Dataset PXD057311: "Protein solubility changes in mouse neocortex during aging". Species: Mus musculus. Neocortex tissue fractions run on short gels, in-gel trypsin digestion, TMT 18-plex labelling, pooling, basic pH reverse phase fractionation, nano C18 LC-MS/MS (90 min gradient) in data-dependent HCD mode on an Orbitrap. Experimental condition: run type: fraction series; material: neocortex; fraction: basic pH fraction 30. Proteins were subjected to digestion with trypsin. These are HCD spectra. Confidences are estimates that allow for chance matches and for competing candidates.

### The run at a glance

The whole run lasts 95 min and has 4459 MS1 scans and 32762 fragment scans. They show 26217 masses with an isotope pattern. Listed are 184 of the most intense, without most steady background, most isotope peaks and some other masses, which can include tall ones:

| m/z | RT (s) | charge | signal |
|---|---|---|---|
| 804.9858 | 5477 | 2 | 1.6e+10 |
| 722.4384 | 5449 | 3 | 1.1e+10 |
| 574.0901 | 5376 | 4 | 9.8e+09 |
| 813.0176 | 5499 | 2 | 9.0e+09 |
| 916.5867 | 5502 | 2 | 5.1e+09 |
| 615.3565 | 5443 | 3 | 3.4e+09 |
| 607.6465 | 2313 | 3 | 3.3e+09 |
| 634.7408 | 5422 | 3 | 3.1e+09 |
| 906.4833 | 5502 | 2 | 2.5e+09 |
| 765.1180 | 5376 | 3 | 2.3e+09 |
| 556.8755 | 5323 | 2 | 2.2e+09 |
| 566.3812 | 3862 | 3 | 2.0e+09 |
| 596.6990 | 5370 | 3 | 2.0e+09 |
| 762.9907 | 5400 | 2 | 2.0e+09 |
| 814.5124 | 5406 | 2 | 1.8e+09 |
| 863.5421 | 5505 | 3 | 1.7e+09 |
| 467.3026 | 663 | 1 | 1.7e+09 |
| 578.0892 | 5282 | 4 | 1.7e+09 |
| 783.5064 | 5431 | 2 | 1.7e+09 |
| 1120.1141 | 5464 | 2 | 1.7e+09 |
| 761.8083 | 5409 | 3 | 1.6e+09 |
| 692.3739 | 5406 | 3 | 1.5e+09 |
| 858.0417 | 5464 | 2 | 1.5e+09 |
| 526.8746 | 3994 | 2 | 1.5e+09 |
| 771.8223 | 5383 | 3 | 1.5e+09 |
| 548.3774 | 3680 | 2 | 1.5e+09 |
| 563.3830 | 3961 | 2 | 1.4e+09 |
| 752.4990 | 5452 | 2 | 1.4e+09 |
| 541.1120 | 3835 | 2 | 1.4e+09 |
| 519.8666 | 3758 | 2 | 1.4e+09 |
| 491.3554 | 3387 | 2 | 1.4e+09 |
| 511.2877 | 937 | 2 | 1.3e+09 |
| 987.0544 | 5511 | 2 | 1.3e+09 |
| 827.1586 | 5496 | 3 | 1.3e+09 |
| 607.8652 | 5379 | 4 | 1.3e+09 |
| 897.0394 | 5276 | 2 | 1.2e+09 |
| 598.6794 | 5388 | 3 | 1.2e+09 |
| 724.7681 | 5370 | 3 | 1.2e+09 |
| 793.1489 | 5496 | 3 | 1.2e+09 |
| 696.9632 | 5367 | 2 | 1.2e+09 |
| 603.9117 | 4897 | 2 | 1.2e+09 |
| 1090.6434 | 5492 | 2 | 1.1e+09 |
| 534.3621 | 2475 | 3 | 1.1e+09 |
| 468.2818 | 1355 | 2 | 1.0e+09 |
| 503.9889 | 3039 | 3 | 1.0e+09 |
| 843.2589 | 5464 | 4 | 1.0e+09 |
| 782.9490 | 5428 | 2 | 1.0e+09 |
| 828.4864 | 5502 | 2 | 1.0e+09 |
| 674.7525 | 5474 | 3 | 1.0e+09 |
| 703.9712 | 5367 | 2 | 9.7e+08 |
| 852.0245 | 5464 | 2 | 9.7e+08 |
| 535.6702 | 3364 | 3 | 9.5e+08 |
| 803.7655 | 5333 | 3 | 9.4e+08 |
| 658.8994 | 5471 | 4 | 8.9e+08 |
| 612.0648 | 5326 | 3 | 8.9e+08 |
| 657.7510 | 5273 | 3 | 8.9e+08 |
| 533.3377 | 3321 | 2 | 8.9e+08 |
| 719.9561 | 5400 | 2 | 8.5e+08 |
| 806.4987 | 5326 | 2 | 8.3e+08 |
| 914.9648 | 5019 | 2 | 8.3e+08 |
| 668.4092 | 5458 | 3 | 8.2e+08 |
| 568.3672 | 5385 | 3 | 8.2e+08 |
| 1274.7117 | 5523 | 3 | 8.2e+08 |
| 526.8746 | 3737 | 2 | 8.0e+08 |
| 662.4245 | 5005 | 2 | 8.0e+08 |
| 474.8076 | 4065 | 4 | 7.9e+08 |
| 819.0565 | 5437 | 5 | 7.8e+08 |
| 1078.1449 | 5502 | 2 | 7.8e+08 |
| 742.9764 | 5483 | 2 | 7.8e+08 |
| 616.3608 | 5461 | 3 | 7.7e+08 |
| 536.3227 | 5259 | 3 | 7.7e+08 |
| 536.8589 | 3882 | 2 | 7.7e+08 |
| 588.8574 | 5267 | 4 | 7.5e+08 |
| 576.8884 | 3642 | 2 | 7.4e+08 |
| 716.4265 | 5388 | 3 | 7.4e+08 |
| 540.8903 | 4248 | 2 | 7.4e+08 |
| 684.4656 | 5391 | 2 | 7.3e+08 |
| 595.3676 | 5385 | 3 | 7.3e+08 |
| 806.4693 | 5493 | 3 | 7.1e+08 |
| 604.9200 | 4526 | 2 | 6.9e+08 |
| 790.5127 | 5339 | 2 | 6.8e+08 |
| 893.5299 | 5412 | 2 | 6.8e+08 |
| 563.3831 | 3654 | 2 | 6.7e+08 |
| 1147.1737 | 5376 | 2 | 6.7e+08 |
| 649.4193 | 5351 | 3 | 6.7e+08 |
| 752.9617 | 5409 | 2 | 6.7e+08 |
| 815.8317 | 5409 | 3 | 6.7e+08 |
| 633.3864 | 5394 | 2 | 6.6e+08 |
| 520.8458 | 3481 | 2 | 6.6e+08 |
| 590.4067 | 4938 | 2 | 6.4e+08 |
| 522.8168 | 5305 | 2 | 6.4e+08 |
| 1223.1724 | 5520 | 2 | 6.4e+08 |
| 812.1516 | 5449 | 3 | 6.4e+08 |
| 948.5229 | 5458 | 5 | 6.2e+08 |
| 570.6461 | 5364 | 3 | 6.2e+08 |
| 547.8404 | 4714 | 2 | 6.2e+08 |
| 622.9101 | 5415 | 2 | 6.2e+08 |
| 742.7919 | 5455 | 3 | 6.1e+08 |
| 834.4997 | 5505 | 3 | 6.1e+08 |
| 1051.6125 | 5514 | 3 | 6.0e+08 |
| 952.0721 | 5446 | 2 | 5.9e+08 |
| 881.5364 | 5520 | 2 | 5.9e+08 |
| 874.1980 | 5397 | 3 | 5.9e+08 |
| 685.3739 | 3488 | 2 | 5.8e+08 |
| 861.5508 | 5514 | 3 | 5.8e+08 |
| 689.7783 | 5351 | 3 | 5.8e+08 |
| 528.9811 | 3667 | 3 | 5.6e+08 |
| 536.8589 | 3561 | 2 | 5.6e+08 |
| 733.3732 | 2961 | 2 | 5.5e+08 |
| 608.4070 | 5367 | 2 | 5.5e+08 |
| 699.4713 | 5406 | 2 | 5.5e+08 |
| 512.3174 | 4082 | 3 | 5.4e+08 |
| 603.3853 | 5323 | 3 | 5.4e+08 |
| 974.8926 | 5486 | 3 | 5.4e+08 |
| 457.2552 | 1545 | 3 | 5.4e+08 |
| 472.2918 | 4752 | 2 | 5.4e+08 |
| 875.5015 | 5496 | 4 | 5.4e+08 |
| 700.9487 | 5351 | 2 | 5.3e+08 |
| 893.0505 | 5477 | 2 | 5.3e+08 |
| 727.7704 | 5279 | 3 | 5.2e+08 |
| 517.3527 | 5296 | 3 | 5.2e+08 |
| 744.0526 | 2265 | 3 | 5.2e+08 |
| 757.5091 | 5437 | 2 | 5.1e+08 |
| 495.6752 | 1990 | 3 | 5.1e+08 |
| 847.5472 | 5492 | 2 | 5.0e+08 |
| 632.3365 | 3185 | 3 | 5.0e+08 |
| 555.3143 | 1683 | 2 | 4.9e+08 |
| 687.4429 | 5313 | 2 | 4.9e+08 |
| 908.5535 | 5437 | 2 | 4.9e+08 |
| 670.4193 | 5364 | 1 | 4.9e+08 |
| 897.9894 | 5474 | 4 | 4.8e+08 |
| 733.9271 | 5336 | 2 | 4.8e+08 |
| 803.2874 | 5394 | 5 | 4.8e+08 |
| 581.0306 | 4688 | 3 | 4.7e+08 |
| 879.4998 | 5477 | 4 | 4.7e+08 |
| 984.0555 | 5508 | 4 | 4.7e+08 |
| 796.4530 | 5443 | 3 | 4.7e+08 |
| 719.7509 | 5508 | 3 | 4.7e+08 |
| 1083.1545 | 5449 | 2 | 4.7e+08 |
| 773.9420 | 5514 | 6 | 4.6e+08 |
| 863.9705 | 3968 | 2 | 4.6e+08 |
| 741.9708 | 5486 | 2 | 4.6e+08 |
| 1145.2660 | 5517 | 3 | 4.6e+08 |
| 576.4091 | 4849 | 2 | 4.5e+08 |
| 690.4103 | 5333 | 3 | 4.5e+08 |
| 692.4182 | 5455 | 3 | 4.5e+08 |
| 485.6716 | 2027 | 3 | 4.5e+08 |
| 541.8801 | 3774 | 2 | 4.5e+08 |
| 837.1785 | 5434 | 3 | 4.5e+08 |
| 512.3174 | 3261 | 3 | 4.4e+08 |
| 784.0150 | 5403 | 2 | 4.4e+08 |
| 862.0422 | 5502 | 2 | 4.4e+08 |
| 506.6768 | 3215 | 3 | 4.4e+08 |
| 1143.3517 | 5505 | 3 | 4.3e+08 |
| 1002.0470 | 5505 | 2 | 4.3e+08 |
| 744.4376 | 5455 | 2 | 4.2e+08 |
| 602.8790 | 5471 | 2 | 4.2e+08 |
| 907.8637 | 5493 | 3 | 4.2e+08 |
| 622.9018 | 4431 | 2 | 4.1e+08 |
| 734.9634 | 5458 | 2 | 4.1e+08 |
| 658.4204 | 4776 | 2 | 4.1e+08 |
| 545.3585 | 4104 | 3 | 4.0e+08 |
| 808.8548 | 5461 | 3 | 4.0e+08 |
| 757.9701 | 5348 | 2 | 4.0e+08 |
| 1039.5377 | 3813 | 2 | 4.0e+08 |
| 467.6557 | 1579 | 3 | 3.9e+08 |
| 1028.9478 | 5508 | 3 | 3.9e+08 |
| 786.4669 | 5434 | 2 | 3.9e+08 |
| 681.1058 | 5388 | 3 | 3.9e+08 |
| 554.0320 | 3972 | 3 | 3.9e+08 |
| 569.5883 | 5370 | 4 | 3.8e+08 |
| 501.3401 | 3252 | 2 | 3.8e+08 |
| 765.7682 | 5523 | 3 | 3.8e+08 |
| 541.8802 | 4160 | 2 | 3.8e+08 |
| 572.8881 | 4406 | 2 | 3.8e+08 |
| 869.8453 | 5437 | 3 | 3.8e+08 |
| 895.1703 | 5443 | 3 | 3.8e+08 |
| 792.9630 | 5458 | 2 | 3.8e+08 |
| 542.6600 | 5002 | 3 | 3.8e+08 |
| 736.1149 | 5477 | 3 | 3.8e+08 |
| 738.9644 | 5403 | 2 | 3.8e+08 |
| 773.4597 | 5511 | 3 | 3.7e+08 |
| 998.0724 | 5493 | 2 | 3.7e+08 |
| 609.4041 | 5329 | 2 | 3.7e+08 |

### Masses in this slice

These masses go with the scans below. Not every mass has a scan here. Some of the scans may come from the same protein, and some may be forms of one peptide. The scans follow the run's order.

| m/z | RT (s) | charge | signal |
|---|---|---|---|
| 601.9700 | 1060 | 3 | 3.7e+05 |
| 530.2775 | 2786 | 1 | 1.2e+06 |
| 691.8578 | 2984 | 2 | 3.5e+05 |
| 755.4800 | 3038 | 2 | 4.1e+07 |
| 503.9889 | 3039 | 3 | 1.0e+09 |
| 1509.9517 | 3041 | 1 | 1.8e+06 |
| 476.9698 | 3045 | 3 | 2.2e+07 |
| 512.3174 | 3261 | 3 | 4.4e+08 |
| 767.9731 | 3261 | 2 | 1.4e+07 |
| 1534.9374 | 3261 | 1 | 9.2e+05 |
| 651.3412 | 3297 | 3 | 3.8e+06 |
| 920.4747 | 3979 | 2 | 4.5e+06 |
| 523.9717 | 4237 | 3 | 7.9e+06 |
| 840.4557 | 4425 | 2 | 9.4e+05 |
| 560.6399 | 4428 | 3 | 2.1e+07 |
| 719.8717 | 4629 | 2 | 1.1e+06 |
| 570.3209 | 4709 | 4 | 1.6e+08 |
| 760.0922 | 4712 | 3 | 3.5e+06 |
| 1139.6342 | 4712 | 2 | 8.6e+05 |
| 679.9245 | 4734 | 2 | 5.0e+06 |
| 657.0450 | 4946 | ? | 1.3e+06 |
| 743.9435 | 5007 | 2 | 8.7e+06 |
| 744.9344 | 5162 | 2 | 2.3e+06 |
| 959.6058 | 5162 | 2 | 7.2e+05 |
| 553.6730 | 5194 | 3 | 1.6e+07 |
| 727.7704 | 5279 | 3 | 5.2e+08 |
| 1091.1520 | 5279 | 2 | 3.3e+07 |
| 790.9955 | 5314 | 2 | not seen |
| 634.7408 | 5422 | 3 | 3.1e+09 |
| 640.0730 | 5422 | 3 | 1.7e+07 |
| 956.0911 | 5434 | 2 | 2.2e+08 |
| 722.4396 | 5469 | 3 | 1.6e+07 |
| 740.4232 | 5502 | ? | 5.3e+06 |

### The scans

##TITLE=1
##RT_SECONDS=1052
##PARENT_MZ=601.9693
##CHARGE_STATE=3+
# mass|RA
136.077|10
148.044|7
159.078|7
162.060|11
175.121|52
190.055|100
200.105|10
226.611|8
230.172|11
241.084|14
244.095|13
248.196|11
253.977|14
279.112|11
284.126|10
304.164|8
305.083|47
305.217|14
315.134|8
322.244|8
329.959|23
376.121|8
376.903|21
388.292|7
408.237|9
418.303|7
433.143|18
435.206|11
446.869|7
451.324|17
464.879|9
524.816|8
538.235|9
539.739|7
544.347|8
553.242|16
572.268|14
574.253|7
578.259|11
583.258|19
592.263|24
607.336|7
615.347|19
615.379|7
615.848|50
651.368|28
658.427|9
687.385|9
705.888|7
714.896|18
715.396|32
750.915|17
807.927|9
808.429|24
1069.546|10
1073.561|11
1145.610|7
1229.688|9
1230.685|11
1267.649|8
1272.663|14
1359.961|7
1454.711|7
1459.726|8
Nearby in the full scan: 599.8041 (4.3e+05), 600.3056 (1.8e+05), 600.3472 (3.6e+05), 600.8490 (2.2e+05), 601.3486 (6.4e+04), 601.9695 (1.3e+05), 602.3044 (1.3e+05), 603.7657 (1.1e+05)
Fragment assignments: a(1) 162.06, y(1) 175.12, b(1) 190.06, AGA internal 200.11, b(2)-CH4SO 241.08, DAG internal 244.10, y(2) 304.16, b(2) 305.08, cleaved tag 305.22, DAGA internal 315.13, b(3) 376.12, b(4) 433.14, y(3) 435.21, y(4) 572.27, y(7)^2+ 615.35, PQK(+304.21) internal 658.43, y(10)-H2O^2+ 705.89, y(10)^2+ 714.90, y(12)^2+ 807.93, y(7) 1229.69, y(7) isotope 1230.69
Candidate: (+42.01)-M(+15.99)DAGAAPQK(+304.21)HMER [0.99]
Source protein: Isoform 4 of 1-phosphatidylinositol 4,5-bisphosphate phosphodiesterase eta-2 (Plch2, A2AP18-4)

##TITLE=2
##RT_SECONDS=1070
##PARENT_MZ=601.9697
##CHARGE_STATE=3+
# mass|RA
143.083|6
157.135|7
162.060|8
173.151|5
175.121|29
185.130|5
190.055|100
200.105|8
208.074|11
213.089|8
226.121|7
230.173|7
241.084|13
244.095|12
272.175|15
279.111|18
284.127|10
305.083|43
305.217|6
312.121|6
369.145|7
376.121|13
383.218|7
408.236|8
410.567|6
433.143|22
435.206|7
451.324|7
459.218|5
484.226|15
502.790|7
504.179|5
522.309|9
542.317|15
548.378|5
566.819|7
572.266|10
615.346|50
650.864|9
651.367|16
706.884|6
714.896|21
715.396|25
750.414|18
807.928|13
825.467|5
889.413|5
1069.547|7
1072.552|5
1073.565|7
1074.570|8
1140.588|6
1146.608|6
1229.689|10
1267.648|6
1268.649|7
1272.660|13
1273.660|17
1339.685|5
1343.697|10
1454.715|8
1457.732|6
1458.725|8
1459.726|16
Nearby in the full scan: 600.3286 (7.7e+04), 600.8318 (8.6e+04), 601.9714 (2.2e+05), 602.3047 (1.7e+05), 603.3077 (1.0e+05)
Same precursor as scan 1 and at about the same time. Shared peaks include scan 1's b(4), y(1), y(3), y(4), y(7), y(7)^2+, y(10)^2+ and y(12)^2+.
Fragment assignments: AA internal 143.08, a(1) 162.06, y(1) 175.12, b(1) 190.06, AGA internal 200.11, PQ internal 226.12, b(2)-CH4SO 241.08, DAG internal 244.10, b(2) 305.08, cleaved tag 305.22, b(3)-CH4SO 312.12, b(4)-CH4SO 369.15, b(3) 376.12, b(4) 433.14, y(3) 435.21, y(5)^2+ 502.79, b(5) 504.18, y(6)^2+ 566.82, y(4) 572.27, y(7)^2+ 615.35, y(8)^2+ 650.86, y(10)^2+ 714.90, y(10)^2+ isotope 715.40, y(11)^2+ 750.41, y(12)^2+ 807.93, y(7) 1229.69
Candidate: (+42.01)-M(+15.99)DAGAAPQK(+304.21)HMER [0.99]
Source protein: Isoform 4 of 1-phosphatidylinositol 4,5-bisphosphate phosphodiesterase eta-2 (Plch2, A2AP18-4)

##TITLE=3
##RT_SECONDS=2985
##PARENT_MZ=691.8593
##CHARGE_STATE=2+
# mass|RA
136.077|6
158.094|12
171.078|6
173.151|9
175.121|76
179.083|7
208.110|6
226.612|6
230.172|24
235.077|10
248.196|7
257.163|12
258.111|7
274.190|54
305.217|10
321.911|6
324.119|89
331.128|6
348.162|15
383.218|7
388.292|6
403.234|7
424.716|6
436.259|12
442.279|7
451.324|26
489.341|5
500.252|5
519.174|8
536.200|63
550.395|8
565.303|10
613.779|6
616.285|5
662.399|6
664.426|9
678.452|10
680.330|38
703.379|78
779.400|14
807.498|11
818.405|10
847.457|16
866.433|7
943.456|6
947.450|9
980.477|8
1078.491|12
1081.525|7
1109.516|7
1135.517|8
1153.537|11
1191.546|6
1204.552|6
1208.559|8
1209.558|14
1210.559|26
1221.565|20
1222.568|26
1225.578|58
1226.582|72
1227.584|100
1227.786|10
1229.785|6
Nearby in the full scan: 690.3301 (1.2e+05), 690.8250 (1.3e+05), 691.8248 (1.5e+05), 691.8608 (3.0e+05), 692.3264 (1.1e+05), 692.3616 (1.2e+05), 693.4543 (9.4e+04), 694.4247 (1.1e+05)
Fragment assignments: y(1)-NH3 158.09, y(1) 175.12, y(2)-NH3 257.16, y(2) 274.19, cleaved tag 305.22, SNE internal 331.13, y(3) 403.23, b(1) 436.26, y(4)-NH3 500.25, b(2) 565.30, b(3) 680.33, y(6) 703.38, b(4) 779.40, y(7) 818.41, b(5) 866.43, y(8) 947.45, b(6) 980.48, a(7) 1081.53, b(7) 1109.52
Candidate: (+304.21)-MEDVSNEVR [0.90]
Source protein: Versican core protein (Vcan, E9PYH0)

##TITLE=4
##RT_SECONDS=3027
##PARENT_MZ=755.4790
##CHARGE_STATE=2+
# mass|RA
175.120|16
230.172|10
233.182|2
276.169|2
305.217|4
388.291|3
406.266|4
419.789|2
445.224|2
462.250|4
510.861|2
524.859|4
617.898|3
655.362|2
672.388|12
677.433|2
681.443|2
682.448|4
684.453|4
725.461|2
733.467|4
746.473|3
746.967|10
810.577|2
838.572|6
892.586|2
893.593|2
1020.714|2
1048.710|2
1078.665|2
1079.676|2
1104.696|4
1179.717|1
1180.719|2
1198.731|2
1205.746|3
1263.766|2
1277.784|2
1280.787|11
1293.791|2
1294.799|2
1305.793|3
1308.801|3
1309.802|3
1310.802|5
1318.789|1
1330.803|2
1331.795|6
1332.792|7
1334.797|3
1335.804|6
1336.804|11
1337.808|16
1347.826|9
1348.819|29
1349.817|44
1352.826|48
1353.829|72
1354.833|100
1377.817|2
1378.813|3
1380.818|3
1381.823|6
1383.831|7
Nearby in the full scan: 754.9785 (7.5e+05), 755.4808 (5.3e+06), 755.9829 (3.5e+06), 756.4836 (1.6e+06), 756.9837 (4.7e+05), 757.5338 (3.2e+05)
Fragment assignments: y(1) 175.12, y(2) 276.17, cleaved tag 305.22, b(1) 406.27, y(3)-NH3 445.22, y(3) 462.25, b(4)^2+ 524.86, b(5)^2+ 617.90, y(5)-NH3 655.36, y(5) 672.39, p-H2O^2+ 746.47, p-NH3^2+ 746.97, a(2) 810.58, b(2) 838.57, a(4) 1020.71, b(4) 1048.71, y(6) 1104.70
Candidate: (+304.21)-TK(+304.21)PIWTR [0.99]
Source protein: Heat shock protein HSP 90-alpha (Hsp90aa1, P07901) (or a close relative)

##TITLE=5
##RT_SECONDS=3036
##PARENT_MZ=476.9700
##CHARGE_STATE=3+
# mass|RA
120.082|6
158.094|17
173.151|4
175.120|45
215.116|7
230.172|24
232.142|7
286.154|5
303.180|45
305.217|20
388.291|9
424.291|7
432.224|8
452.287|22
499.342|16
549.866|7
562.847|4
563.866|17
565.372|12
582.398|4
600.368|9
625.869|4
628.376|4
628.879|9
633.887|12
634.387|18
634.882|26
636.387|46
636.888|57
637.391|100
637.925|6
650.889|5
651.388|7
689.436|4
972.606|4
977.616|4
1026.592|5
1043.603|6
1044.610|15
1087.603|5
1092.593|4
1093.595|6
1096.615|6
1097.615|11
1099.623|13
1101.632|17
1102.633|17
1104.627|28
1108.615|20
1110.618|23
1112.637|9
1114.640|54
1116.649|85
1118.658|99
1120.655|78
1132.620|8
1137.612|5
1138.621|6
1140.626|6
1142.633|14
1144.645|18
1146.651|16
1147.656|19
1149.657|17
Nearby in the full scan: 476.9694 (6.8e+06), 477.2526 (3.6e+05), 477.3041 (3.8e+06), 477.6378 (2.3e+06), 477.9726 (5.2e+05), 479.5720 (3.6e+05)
Fragment assignments: Imm-F 120.08, y(1)-NH3 158.09, y(1) 175.12, y(2)-NH3 215.12, y(2) 232.14, y(3)-NH3 286.15, y(3) 303.18, cleaved tag 305.22, a(1) 424.29, y(4) 432.22, b(1) 452.29, b(3)^2+ 499.34, b(4)^2+ 563.87, b(2) 565.37, y(6) 977.62
Candidate: (+304.21)-FLK(+304.21)EAGR [0.99]
Source protein: Plasma membrane calcium-transporting ATPase 2 (Atp2b2, Q9R0K7)

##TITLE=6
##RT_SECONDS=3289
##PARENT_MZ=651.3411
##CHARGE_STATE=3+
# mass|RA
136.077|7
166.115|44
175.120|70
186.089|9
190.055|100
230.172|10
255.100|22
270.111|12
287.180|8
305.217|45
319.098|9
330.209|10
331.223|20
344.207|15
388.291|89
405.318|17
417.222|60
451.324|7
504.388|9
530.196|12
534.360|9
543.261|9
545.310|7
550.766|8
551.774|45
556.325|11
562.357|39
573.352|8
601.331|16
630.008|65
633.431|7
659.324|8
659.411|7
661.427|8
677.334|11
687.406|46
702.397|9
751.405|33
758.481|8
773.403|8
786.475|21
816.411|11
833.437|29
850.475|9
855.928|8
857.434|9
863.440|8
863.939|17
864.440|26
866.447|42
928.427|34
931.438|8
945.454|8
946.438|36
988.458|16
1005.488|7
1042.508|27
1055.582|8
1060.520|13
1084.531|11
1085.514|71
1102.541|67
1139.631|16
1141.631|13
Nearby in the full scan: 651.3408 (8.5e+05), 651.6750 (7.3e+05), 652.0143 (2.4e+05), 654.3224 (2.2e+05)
Fragment assignments: y(2)^2+ 166.12, y(1) 175.12, b(1) 190.06, b(2)-CH4SO 255.10, PGD internal 270.11, y(4)^2+ 287.18, cleaved tag 305.22, b(2) 319.10, y(2) 331.22, y(6)^2+ 417.22, PGDME internal 530.20, EK(+304.21)-CO internal 534.36, y(9)-NH3^2+ 543.26, y(11)^3+ 545.31, y(9)^2+ 551.77, y(4)-NH3 556.33, EK(+304.21) internal 562.36, y(4) 573.35, p-CH4SO^3+ 630.01, EK(+304.21)V internal 661.43, b(3)-CH4SO 687.41, y(5) 702.40, b(3) 751.41, EK(+304.21)VP internal 758.48, b(4)-CH4SO 786.48, y(6)-NH3 816.41, y(6) 833.44, b(4) 850.48, y(7)-NH3 931.44, y(8)-NH3 988.46, y(8) 1005.49, b(7)-CH4SO 1055.58, y(9)-H2O 1084.53, y(9)-NH3 1085.51, y(9) 1102.54
Candidate: (+42.01)-M(+15.99)EK(+304.21)VPGDMEIERR [0.99]
Source protein: Cytoglobin (Cygb, Q9CX80)

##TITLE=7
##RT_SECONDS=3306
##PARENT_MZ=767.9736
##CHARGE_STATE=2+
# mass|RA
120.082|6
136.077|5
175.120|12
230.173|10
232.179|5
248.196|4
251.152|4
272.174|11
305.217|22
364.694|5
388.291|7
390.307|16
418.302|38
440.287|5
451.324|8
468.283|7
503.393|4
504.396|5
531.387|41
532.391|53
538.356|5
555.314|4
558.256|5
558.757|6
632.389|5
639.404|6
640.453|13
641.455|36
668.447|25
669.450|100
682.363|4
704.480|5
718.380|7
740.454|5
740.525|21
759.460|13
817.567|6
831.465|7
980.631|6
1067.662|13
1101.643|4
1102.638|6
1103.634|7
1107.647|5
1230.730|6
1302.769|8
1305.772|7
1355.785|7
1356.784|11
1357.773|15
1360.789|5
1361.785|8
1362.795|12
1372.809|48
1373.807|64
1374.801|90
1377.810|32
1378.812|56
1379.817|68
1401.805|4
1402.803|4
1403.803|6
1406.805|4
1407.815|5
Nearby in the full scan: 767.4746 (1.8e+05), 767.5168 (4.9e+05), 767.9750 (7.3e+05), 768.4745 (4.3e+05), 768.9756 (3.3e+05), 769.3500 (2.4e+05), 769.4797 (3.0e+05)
Fragment assignments: Imm-Y 136.08, y(1) 175.12, y(2) 272.17, cleaved tag 305.22, a(1) 440.29, b(1) 468.28, b(2) 555.31, b(5)^2+ 632.39, y(3) 704.48, b(3) 718.38, p-NH3^2+ 759.46, y(4) 817.57, b(4) 831.47, y(5) 980.63, y(6) 1067.66
Candidate: (+304.21)-YSYLK(+304.21)PR [0.90]
Source protein: ATP synthase F(0) complex subunit e, mitochondrial (Atp5me, Q06185)

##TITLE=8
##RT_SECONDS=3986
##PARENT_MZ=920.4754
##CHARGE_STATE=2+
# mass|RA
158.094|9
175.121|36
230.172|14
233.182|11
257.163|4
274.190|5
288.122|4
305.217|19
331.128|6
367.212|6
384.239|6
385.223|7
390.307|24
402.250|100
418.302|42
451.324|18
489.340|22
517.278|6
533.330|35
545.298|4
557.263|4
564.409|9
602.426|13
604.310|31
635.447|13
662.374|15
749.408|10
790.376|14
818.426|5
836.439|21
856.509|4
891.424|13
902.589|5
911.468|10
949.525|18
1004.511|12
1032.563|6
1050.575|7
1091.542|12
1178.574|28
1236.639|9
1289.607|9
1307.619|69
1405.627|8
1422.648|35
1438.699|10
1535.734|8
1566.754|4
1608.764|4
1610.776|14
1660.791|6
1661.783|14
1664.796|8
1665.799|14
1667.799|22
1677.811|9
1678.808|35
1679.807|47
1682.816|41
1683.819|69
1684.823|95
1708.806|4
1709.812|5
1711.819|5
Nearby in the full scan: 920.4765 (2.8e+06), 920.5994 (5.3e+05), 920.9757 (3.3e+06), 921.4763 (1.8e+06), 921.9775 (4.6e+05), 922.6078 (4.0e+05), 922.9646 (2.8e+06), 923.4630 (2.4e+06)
Fragment assignments: y(1)-NH3 158.09, y(1) 175.12, y(2)-NH3 257.16, y(2) 274.19, TGE internal 288.12, cleaved tag 305.22, SDQ internal 331.13, y(3)-H2O 384.24, y(3)-NH3 385.22, a(1) 390.31, y(3) 402.25, b(1) 418.30, y(4) 517.28, b(2) 533.33, y(5) 604.31, b(3) 662.37, b(4) 749.41, y(7) 790.38, b(5)-H2O 818.43, b(5) 836.44, y(8) 891.42, p-H2O^2+ 911.47, b(6) 949.53, y(9) 1004.51, b(7)-H2O 1032.56, b(7) 1050.58, y(10) 1091.54, y(11) 1178.57, b(9) 1236.64, y(12)-H2O 1289.61, y(12) 1307.62, y(13)-NH3 1405.63, y(13) 1422.65, b(11) 1438.70, b(12) 1566.75
Candidate: (+304.21)-IDESSLTGESDQVR [0.99]
Source protein: Plasma membrane calcium-transporting ATPase 2 (Atp2b2, Q9R0K7)

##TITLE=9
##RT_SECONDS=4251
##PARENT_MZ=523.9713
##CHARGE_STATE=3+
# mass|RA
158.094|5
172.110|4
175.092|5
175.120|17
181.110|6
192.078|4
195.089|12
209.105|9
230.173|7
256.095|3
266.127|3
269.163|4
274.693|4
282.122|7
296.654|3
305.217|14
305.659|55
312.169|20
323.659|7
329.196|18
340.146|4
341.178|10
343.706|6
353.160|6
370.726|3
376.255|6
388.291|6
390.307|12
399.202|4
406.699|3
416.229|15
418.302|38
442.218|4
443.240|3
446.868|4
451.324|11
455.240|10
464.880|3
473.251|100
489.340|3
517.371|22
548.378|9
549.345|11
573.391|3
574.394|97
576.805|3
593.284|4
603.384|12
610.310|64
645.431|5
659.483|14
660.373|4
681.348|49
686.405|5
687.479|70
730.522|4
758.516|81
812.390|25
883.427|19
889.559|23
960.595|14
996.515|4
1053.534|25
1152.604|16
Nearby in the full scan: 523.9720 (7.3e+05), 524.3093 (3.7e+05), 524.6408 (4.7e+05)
Fragment assignments: y(1)-NH3 158.09, y(1) 175.12, AH-CO internal 181.11, HG internal 195.09, AH internal 209.11, AHG internal 266.13, HGS internal 282.12, y(6)-H2O^2+ 296.65, cleaved tag 305.22, y(6)^2+ 305.66, y(3)-NH3 312.17, y(3) 329.20, MAH internal 340.15, y(7)^2+ 341.18, AHGS internal 353.16, a(1) 390.31, y(4)-NH3 399.20, y(8)^2+ 406.70, y(4) 416.23, b(1) 418.30, y(9)^2+ 442.22, y(5)-H2O 455.24, y(5) 473.25, b(2) 517.37, b(3) 574.39, y(12)^2+ 576.81, y(6)-NH3 593.28, y(6) 610.31, a(4) 659.48, y(7) 681.35, b(4) 687.48, a(5) 730.52, b(5) 758.52, y(8) 812.39, y(9) 883.43, b(6) 889.56, b(7) 960.60, y(10) 996.52, y(11) 1053.53, y(12) 1152.60
Candidate: (+304.21)-LVGLAMAHGSPGR [0.99]
Source protein: Retinol dehydrogenase 13 (Rdh13, Q8CEE7)

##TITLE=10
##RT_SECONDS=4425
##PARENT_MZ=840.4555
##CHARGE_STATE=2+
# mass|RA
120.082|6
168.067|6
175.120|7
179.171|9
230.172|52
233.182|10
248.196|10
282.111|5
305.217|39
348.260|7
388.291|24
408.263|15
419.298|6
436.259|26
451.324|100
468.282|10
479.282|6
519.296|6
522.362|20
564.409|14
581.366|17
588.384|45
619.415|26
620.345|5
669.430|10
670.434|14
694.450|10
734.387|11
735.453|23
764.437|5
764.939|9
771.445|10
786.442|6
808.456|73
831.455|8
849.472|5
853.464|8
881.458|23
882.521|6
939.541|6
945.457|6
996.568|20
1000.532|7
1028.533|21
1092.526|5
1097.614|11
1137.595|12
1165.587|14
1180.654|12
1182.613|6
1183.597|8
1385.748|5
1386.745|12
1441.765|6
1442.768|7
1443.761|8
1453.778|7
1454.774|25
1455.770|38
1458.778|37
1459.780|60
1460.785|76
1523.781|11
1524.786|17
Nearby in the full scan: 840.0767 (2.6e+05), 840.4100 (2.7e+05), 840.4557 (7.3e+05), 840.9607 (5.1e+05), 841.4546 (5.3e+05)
Fragment assignments: Imm-F 120.08, cleaved tag 305.22, a(1) 408.26, b(1) 436.26, y(1) 451.32, b(2)-CH4SO 519.30, y(2) 588.38, b(3)-CH4SO 620.35, b(5)-CH4SO 734.39, y(3) 735.45, p-CH4SO^2+ 808.46, p-H2O^2+ 831.46, b(6)-CH4SO 881.46, y(4) 882.52, y(5) 939.54, b(6) 945.46, y(6) 996.57, b(7)-CH4SO 1028.53, b(7) 1092.53, y(7) 1097.61, b(8)-CH4SO 1165.59, y(8)-CH4SO 1180.65
Candidate: (+304.21)-MM(+15.99)TGGFFHK(+304.21) [0.95]
Source protein: 4-aminobutyrate aminotransferase, mitochondrial (Abat, P61922)

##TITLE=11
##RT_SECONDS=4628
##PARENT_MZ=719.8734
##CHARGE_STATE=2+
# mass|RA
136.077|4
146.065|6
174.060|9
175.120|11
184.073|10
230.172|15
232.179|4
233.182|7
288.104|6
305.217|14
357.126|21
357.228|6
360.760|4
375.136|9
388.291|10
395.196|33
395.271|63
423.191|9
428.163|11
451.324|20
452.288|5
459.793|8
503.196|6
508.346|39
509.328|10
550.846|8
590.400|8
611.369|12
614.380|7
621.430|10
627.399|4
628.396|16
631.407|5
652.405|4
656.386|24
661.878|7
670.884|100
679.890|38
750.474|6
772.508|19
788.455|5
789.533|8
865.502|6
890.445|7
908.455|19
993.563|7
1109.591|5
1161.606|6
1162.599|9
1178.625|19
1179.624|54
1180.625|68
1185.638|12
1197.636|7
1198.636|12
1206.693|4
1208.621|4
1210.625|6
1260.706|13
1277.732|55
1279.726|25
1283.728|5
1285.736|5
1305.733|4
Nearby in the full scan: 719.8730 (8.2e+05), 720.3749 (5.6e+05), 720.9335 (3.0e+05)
Fragment assignments: a(1) 146.07, b(1) 174.06, b(2) 288.10, cleaved tag 305.22, b(3)-H2O 357.13, b(3) 375.14, b(4)-H2O 428.16, y(1) 451.32, b(5) 503.20, y(2) 508.35, y(3) 621.43, y(4) 750.47, y(5) 865.50, y(7) 993.56
Candidate: (+42.01)-MNSAGADEIGK(+304.21) [0.90]
Source protein: DAZ-associated protein 1 (Dazap1, Q9JII5)

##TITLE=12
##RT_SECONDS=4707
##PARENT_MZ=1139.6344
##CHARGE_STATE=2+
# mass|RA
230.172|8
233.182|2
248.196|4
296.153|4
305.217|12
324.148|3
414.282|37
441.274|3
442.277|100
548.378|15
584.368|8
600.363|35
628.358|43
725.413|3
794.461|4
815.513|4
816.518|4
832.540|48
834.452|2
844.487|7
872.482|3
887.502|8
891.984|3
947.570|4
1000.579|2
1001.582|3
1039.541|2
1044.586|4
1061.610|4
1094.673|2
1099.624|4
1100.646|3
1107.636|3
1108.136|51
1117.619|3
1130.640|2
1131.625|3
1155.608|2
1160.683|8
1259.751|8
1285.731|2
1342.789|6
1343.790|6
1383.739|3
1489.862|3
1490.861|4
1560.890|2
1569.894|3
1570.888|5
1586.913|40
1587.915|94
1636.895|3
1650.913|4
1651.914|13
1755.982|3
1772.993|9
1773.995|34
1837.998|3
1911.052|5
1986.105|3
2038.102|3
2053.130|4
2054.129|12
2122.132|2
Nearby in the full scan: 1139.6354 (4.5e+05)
Fragment assignments: cleaved tag 305.22, a(1) 414.28, b(1) 442.28, y(2) 548.38, a(2) 600.36, b(2) 628.36, b(3) 725.41, y(5)-NH3 815.51, y(5)-NH3 isotope 816.52, y(5) 832.54, a(4) 844.49, b(4) 872.48, y(6) 947.57, y(7)-NH3 1044.59, y(7) 1061.61, p-CH4SO^2+ 1107.64, y(8) 1160.68, y(9) 1259.75, y(10)-CH4SO 1342.79, y(10)-CH4SO isotope 1343.79, y(11)-CH4SO 1489.86, y(11)-CH4SO isotope 1490.86, y(12)-CH4SO 1586.91, y(12) 1650.91, y(13)-CH4SO 1772.99
Candidate: (+304.21)-HWPFM(+15.99)VVNDAGRPK(+304.21) [0.99]
Source protein: Heat shock cognate 71 kDa protein (Hspa8, P63017)

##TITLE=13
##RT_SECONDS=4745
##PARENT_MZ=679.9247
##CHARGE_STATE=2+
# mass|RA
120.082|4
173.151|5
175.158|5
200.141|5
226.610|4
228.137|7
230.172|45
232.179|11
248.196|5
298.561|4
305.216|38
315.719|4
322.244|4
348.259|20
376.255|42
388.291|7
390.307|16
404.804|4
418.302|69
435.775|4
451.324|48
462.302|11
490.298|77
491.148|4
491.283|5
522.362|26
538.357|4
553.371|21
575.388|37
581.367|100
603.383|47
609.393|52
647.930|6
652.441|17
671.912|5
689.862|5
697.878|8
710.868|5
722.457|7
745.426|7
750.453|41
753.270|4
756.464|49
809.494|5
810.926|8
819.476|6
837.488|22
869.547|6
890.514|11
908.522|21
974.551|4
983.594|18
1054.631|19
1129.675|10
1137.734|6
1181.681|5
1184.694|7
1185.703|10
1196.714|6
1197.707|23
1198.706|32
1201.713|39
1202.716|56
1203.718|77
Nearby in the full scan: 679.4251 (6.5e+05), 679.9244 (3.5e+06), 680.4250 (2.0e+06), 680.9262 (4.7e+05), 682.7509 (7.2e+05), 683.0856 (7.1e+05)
Fragment assignments: Imm-F 120.08, NI-CO internal 200.14, NI internal 228.14, cleaved tag 305.22, a(1) 348.26, b(1) 376.26, y(1) 451.32, a(2) 462.30, b(2) 490.30, y(2) 522.36, a(3) 575.39, b(3) 603.38, y(3) 609.39, a(4) 722.46, b(4) 750.45, y(4) 756.46, a(5) 809.49, b(5)-H2O 819.48, b(5) 837.49, y(5) 869.55, b(6)-H2O 890.51, b(6) 908.52, y(6) 983.59
Candidate: (+304.21)-ANIFSAK(+304.21) [0.99]
Source protein: DDB1- and CUL4-associated factor 6 (Dcaf6, Q9DC22)

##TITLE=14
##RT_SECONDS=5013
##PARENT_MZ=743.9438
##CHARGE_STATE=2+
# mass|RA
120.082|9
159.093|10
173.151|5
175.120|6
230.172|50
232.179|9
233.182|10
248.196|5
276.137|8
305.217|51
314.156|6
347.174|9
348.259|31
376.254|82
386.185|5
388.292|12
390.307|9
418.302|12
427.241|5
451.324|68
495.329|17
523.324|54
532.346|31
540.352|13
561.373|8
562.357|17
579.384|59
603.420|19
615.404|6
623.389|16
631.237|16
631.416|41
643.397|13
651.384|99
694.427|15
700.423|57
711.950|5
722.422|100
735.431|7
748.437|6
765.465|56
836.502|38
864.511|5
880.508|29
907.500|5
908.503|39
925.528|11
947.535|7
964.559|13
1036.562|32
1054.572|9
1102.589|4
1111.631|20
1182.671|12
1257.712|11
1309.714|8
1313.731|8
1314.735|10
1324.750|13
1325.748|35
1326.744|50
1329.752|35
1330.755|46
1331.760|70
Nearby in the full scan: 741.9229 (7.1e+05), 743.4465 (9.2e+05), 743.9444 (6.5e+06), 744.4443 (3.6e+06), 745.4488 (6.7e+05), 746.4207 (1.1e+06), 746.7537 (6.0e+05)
Fragment assignments: Imm-F 120.08, Imm-W 159.09, FQ internal 276.14, cleaved tag 305.22, FQA internal 347.17, a(1) 348.26, b(1) 376.25, QAW internal 386.19, y(1) 451.32, a(2) 495.33, b(2) 523.32, y(2)-H2O 561.37, y(2)-NH3 562.36, y(2) 579.38, a(3) 623.39, b(3) 651.38, a(4) 694.43, b(4) 722.42, p-NH3^2+ 735.43, y(3)-NH3 748.44, y(3) 765.47, y(4) 836.50, a(5) 880.51, b(5) 908.50, y(5)-NH3 947.54, y(5) 964.56, b(6) 1036.56, y(6) 1111.63
Candidate: (+304.21)-AFQAWQK(+304.21) [0.99]
Source protein: 3'-5' RNA helicase YTHDC2 (Ythdc2, B2RR83)

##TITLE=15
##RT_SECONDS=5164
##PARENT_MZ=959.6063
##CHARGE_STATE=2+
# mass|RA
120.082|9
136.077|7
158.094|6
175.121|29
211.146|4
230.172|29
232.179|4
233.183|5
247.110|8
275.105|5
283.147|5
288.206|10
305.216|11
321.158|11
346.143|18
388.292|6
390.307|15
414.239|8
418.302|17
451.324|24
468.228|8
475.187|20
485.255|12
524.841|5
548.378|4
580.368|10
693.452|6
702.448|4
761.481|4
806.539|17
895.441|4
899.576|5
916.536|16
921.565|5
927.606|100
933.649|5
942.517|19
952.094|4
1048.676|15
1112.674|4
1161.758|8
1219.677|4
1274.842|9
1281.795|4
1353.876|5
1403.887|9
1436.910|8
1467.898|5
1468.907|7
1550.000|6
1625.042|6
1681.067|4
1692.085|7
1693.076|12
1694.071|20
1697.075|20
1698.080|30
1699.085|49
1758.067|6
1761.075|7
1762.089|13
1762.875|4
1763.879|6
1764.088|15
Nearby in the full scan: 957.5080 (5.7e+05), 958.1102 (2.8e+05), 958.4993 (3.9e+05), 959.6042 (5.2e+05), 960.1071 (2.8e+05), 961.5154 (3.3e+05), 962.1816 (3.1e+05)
Fragment assignments: cleaved tag 305.22, a(1) 390.31, b(1) 418.30, y(1) 451.32, y(2) 580.37, y(3) 693.45, y(4) 806.54, y(5) 921.57, p-CH4SO^2+ 927.61, b(3)-CH4SO 933.65, b(4)-CH4SO 1048.68, b(4) 1112.67, b(5)-CH4SO 1161.76, b(6)-CH4SO 1274.84, y(6) 1353.88, b(7)-CH4SO 1403.89, y(7)-CH4SO 1436.91, b(7) 1467.90, b(7) isotope 1468.91
Candidate: (+304.21)-IM(+15.99)K(+304.21)DILEK(+304.21) [0.90]
Source protein: Heat shock protein HSP 90-alpha (Hsp90aa1, P07901)

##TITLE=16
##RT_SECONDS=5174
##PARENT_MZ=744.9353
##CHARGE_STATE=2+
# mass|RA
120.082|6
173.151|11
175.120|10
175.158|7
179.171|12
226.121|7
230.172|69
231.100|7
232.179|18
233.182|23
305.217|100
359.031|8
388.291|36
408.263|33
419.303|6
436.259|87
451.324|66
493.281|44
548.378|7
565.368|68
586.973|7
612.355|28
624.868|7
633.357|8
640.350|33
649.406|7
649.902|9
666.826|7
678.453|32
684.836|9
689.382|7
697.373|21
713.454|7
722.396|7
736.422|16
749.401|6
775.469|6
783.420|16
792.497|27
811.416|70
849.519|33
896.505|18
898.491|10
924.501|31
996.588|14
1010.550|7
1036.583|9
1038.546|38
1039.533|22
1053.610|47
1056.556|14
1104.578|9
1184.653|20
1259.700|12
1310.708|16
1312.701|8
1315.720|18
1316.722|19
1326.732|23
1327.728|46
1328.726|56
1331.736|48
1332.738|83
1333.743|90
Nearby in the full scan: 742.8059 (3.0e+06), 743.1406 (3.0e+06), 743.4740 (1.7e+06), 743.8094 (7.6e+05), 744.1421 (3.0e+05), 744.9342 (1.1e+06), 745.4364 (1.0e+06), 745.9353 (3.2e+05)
Fragment assignments: Imm-F 120.08, cleaved tag 305.22, a(1) 408.26, b(1) 436.26, y(1) 451.32, b(2) 493.28, y(2) 565.37, a(3) 612.36, b(3) 640.35, y(3) 678.45, b(4) 697.37, p-NH3^2+ 736.42, y(4)-NH3 775.47, a(5) 783.42, y(4) 792.50, b(5) 811.42, y(5) 849.52, a(6) 896.51, b(6) 924.50, y(6) 996.59, a(7) 1010.55, y(7)-NH3 1036.58, b(7) 1038.55, y(7) 1053.61
Candidate: (+304.21)-MGFGNLNK(+304.21) [0.99]
Source protein: Lysine-specific histone demethylase 1A (Kdm1a, Q6ZQ88)

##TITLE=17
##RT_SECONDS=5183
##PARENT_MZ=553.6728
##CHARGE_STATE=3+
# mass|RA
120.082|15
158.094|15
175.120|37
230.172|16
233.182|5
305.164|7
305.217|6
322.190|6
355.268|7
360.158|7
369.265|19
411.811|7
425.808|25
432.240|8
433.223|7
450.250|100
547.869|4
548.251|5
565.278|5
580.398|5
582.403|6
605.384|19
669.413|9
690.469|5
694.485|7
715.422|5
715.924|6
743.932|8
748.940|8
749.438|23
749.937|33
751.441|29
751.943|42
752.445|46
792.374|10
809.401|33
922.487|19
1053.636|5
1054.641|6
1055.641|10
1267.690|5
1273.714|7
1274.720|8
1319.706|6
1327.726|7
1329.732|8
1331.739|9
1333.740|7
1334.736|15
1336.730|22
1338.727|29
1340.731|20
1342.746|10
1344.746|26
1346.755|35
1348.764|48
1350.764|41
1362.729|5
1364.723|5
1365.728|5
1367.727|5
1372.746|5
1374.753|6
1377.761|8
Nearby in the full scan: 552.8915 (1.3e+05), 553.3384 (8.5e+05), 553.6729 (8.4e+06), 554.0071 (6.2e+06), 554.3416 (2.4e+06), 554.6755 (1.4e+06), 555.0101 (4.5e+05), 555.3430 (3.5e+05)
Fragment assignments: Imm-F 120.08, y(1)-NH3 158.09, y(1) 175.12, y(2)-NH3 305.16, cleaved tag 305.22, y(2) 322.19, PFD internal 360.16, b(1)^2+ 369.27, b(2)^2+ 425.81, y(3)-H2O 432.24, y(3)-NH3 433.22, y(3) 450.25, b(4)^2+ 547.87, y(4)-NH3 548.25, y(4) 565.28, b(5)^2+ 605.38, b(6)^2+ 669.41, y(6)-NH3 792.37, y(6) 809.40, y(7) 922.49
Candidate: (+304.21)-K(+304.21)LPFDQFR [0.99]
Source protein: Ectonucleoside triphosphate diphosphohydrolase 1 (Entpd1, P55772)

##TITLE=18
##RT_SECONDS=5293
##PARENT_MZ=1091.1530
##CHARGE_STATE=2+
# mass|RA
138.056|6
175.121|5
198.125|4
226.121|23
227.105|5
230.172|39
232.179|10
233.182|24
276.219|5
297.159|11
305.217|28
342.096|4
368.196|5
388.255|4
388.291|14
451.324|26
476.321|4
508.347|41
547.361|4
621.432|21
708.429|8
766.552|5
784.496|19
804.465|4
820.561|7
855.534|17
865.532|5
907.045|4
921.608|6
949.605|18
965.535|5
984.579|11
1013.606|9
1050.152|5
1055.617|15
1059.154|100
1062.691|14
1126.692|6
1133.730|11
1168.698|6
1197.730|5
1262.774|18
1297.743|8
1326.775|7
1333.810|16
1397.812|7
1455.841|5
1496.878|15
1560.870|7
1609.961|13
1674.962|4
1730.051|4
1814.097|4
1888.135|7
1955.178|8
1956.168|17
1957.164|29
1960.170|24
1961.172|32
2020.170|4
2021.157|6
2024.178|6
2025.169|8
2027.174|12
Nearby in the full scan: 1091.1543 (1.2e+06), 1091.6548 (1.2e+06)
Fragment assignments: cleaved tag 305.22, y(1) 451.32, y(2) 508.35, y(3) 621.43, y(4) 784.50, b(2)-CH4SO 820.56, y(5) 855.53, y(10)^2+ 865.53, b(3)-CH4SO 949.61, y(6) 984.58, b(3) 1013.61, y(7) 1055.62, p-CH4SO^2+ 1059.15, b(4)-CH4SO 1062.69, b(4) 1126.69, b(5)-CH4SO 1133.73, y(8) 1168.70, b(5) 1197.73, b(6)-CH4SO 1262.77, y(9) 1297.74, b(6) 1326.78, b(7)-CH4SO 1333.81, b(7) 1397.81, b(8)-CH4SO 1496.88, b(8) 1560.87, b(9)-CH4SO 1609.96, y(10) 1730.05
Candidate: (+304.21)-M(+15.99)K(+304.21)EIAEAYLGK(+304.21) [0.99]
Source protein: Heat shock cognate 71 kDa protein (Hspa8, P63017)

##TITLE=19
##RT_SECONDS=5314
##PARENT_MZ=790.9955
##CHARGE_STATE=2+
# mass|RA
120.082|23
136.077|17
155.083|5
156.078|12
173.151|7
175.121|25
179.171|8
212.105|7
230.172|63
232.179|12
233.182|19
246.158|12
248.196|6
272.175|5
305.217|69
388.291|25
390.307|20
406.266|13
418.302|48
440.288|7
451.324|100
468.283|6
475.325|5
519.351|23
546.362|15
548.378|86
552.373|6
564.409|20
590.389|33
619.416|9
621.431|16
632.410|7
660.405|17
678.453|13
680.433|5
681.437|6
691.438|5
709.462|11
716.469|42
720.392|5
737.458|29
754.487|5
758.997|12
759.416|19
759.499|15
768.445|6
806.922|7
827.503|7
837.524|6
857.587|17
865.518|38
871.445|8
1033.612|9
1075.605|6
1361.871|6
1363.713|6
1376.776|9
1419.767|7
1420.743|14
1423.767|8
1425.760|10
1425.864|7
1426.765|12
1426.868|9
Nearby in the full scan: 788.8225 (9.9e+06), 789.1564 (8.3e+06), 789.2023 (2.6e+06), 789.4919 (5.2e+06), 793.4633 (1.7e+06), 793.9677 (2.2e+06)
Fragment assignments: Imm-F 120.08, cleaved tag 305.22, a(1) 390.31, b(1) 418.30, y(1) 451.32, b(2) 519.35, y(2) 548.38, b(3) 590.39, y(3) 619.42, a(4) 709.46, y(4) 716.47, b(4) 737.46, y(5)-NH3 827.50, a(5) 837.52, b(5) 865.52, b(7) 1033.61
Candidate: (+304.21)-LTAFQPAPK(+304.21) [0.99]
Source protein: Pyrroline-5-carboxylate reductase 1, mitochondrial (Pycr1, Q922W5)

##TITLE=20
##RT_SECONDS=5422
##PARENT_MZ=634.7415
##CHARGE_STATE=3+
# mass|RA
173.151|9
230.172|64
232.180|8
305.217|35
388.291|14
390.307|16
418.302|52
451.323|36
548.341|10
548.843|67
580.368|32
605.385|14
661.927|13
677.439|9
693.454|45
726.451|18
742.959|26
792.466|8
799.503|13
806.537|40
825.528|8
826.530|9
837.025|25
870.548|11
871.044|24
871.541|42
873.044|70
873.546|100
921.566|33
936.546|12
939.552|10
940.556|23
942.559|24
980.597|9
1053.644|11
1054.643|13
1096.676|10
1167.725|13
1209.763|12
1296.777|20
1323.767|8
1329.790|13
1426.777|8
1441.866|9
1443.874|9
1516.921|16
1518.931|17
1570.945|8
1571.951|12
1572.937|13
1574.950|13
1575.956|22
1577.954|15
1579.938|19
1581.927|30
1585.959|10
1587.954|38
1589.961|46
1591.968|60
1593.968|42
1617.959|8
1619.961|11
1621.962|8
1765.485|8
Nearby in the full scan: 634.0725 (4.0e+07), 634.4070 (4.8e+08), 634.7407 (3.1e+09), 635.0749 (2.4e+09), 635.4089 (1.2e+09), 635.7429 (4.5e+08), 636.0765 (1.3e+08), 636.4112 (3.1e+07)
Compared with scan 15, the neutral mass is about 16.00 Da lighter. The peaks in common include that scan's b(1), y(1), y(2), y(3), y(4) and y(5). Shifted by that mass: scan 15's b(4) to 1096.68.
Fragment assignments: cleaved tag 305.22, a(1) 390.31, b(1) 418.30, y(1) 451.32, b(4)^2+ 548.84, y(2) 580.37, b(5)^2+ 605.39, b(6)^2+ 661.93, y(6)^2+ 677.44, y(3) 693.45, b(7)^2+ 726.45, y(7)^2+ 742.96, MK(+304.21)DI internal 792.47, y(4) 806.54, y(5) 921.57, b(4) 1096.68, b(5) 1209.76
Candidate: (+304.21)-IMK(+304.21)DILEK(+304.21) [0.99]
Source protein: Heat shock protein HSP 90-alpha (Hsp90aa1, P07901)

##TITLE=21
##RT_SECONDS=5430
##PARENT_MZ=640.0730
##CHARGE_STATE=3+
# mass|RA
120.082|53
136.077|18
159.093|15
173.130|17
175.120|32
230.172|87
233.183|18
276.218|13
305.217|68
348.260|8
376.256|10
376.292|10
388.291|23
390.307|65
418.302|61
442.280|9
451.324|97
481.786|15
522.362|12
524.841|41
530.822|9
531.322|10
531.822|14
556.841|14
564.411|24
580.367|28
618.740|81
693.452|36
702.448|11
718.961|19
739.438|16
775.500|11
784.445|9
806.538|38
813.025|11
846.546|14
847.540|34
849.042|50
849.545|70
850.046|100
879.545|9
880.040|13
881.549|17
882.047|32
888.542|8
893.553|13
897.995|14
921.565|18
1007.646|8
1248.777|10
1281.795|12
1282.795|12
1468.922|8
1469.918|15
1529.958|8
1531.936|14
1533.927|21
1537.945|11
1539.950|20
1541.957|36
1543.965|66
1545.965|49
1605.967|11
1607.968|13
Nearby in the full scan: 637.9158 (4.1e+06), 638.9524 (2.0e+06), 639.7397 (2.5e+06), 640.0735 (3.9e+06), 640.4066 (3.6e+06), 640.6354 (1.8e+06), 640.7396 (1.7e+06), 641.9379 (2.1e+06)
The same neutral mass as scan 15, at another charge, but 4 min later. Shared peaks include that scan's b(1), y(1), y(2), y(3), y(4) and y(5).
Fragment assignments: cleaved tag 305.22, a(1) 390.31, b(1) 418.30, y(1) 451.32, b(4)^2+ 556.84, y(2) 580.37, p-CH4SO^3+ 618.74, y(3) 693.45, y(4) 806.54, y(5) 921.57
Candidate: (+304.21)-IM(+15.99)K(+304.21)DILEK(+304.21) [0.99]
Source protein: Heat shock protein HSP 90-alpha (Hsp90aa1, P07901)

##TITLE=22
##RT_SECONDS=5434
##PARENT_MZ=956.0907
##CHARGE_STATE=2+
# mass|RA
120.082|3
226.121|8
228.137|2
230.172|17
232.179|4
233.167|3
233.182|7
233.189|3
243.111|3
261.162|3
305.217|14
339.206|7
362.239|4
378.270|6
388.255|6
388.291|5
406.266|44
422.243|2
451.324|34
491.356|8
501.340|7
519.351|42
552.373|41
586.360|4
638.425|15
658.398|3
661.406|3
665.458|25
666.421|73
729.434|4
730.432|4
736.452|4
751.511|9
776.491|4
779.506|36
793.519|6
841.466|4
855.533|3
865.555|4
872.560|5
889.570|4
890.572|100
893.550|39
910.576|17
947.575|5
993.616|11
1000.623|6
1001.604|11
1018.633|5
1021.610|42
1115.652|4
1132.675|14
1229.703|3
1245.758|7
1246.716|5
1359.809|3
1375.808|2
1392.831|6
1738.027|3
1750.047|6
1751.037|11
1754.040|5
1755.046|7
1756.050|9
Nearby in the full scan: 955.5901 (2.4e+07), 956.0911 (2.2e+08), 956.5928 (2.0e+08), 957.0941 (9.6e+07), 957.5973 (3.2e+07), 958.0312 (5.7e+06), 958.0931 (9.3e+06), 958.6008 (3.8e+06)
Fragment assignments: Imm-F 120.08, QP internal 226.12, IN internal 228.14, IF-CO internal 233.17, NQ internal 243.11, IF internal 261.16, cleaved tag 305.22, PQL internal 339.21, a(1) 378.27, b(1) 406.27, y(1) 451.32, a(2) 491.36, b(2)-H2O 501.34, b(2) 519.35, y(2) 552.37, a(3) 638.43, y(3) 665.46, b(3) 666.42, a(4) 751.51, y(4)-NH3 776.49, b(4) 779.51, y(4) 793.52, a(5) 865.56, y(5)-H2O 872.56, y(5) 890.57, b(5) 893.55, p-NH3^2+ 947.58, a(6) 993.62, y(6)-H2O 1000.62, y(6)-NH3 1001.60, y(6) 1018.63, b(6) 1021.61, y(7)-NH3 1115.65, y(7) 1132.68, b(8)-NH3 1229.70, y(8) 1245.76, b(8) 1246.72, b(9) 1359.81, y(9)-NH3 1375.81, y(9) 1392.83
Candidate: (+304.21)-TIFINQPQLTK(+304.21) [0.99]
Source protein: Phospholipid-transporting ATPase IA (Atp8a1, P70704)

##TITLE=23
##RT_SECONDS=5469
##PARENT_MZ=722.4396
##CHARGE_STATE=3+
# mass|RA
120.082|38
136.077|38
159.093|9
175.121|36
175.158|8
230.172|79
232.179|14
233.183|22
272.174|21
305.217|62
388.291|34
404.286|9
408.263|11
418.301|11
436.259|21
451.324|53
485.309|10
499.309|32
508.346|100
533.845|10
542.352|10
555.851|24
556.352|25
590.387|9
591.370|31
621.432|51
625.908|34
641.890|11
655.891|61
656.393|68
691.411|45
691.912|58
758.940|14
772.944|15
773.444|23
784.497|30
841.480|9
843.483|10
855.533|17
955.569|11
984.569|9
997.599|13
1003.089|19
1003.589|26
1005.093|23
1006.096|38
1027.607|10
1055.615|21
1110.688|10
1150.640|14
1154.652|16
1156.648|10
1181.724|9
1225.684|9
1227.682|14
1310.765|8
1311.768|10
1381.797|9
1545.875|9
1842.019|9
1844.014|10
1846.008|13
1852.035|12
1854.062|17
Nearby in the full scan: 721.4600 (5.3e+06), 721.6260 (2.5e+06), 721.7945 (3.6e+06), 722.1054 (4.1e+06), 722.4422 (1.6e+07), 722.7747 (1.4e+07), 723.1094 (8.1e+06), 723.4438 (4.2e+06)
Compared with scan 18, this peptide measures about 15.99 Da lighter. Recurring here: that scan's y(1), y(2), y(3), y(4), y(5), y(6) and y(7). Shifted by that mass: that scan's b(4) to 1110.69, b(5) to 1181.72, b(6) to 1310.77.
Fragment assignments: Imm-Y 136.08, cleaved tag 305.22, a(1) 408.26, b(1) 436.26, y(1) 451.32, b(3)^2+ 499.31, y(2) 508.35, b(4)^2+ 555.85, b(4)^2+ isotope 556.35, b(5)^2+ 591.37, y(3) 621.43, b(6)^2+ 655.89, b(6)^2+ isotope 656.39, b(7)^2+ 691.41, b(7)^2+ isotope 691.91, b(8)^2+ 772.94, b(8)^2+ isotope 773.44, y(4) 784.50, y(5) 855.53, y(6) 984.57, y(7) 1055.62, b(4) 1110.69, b(5) 1181.72, b(6) 1310.77, b(6) isotope 1311.77
Candidate: (+304.21)-MK(+304.21)EIAEAYLGK(+304.21) [0.99]
Source protein: Heat shock cognate 71 kDa protein (Hspa8, P63017)

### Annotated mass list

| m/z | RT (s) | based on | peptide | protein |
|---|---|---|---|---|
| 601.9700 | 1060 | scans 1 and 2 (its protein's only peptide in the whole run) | (+42.01)-M(+15.99)DAGAAPQK(+304.21)HMER | Plch2 (rests on one peptide) |
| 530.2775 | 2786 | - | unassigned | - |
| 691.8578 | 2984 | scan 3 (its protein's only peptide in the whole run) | (+304.21)-MEDVSNEVR | Vcan (rests on one peptide) |
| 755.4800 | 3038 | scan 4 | (+304.21)-TK(+304.21)PIWTR | Hsp90aa1 (or a close relative) |
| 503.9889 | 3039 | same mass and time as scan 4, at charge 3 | (+304.21)-TK(+304.21)PIWTR | Hsp90aa1 (or a close relative) |
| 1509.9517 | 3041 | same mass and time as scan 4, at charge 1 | (+304.21)-TK(+304.21)PIWTR | Hsp90aa1 (or a close relative) |
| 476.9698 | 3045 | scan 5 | (+304.21)-FLK(+304.21)EAGR | Atp2b2 |
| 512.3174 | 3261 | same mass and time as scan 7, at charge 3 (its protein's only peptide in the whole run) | (+304.21)-YSYLK(+304.21)PR | Atp5me (rests on one peptide) |
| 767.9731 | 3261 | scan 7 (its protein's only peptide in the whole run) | (+304.21)-YSYLK(+304.21)PR | Atp5me (rests on one peptide) |
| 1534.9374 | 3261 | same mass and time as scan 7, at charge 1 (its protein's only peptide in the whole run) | (+304.21)-YSYLK(+304.21)PR | Atp5me (rests on one peptide) |
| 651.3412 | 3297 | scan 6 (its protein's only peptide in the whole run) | (+42.01)-M(+15.99)EK(+304.21)VPGDMEIERR | Cygb (rests on one peptide) |
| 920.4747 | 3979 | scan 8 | (+304.21)-IDESSLTGESDQVR | Atp2b2 |
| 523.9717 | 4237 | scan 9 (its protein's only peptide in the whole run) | (+304.21)-LVGLAMAHGSPGR | Rdh13 (rests on one peptide) |
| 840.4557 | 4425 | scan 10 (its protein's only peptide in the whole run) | (+304.21)-MM(+15.99)TGGFFHK(+304.21) | Abat (rests on one peptide) |
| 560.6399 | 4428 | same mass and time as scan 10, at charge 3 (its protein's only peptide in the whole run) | (+304.21)-MM(+15.99)TGGFFHK(+304.21) | Abat (rests on one peptide) |
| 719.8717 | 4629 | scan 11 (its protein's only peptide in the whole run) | (+42.01)-MNSAGADEIGK(+304.21) | Dazap1 (rests on one peptide) |
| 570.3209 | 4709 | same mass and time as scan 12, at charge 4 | (+304.21)-HWPFM(+15.99)VVNDAGRPK(+304.21) | Hspa8 |
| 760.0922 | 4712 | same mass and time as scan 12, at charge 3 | (+304.21)-HWPFM(+15.99)VVNDAGRPK(+304.21) | Hspa8 |
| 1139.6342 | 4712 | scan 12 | (+304.21)-HWPFM(+15.99)VVNDAGRPK(+304.21) | Hspa8 |
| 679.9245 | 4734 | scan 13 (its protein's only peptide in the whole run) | (+304.21)-ANIFSAK(+304.21) | Dcaf6 (rests on one peptide) |
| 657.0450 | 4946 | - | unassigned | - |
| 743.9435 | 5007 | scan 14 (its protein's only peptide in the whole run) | (+304.21)-AFQAWQK(+304.21) | Ythdc2 (rests on one peptide) |
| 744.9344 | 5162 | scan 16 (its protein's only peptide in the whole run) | (+304.21)-MGFGNLNK(+304.21) | Kdm1a (rests on one peptide) |
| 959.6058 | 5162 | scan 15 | (+304.21)-IM(+15.99)K(+304.21)DILEK(+304.21) | Hsp90aa1 |
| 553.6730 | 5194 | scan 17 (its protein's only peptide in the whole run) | (+304.21)-K(+304.21)LPFDQFR | Entpd1 (rests on one peptide) |
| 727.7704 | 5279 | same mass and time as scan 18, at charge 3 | (+304.21)-M(+15.99)K(+304.21)EIAEAYLGK(+304.21) | Hspa8 |
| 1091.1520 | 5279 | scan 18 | (+304.21)-M(+15.99)K(+304.21)EIAEAYLGK(+304.21) | Hspa8 |
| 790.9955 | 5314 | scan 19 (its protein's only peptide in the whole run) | (+304.21)-LTAFQPAPK(+304.21) | Pycr1 (rests on one peptide) |
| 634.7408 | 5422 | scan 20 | (+304.21)-IMK(+304.21)DILEK(+304.21) | Hsp90aa1 |
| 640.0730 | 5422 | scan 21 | (+304.21)-IM(+15.99)K(+304.21)DILEK(+304.21) | Hsp90aa1 |
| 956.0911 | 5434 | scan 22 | (+304.21)-TIFINQPQLTK(+304.21) | Atp8a1 |
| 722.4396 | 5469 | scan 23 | (+304.21)-MK(+304.21)EIAEAYLGK(+304.21) | Hspa8 |
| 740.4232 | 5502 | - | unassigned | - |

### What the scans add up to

- Scans 4, 15, 20 and 21: 2 peptides of Heat shock protein HSP 90-alpha (Hsp90aa1, P07901). These scans cover residues 294-300 and 575-582 of its 733 residues. 1 of the peptides could also come from a close relative.
- Scans 5 and 8: 2 peptides of Plasma membrane calcium-transporting ATPase 2 (Atp2b2, Q9R0K7). These scans cover residues 236-249 and 1046-1052 of its 1198 residues.
- Scans 12, 18 and 23: 2 peptides of Heat shock cognate 71 kDa protein (Hspa8, P63017). These scans cover residues 89-102 and 127-137 of its 646 residues.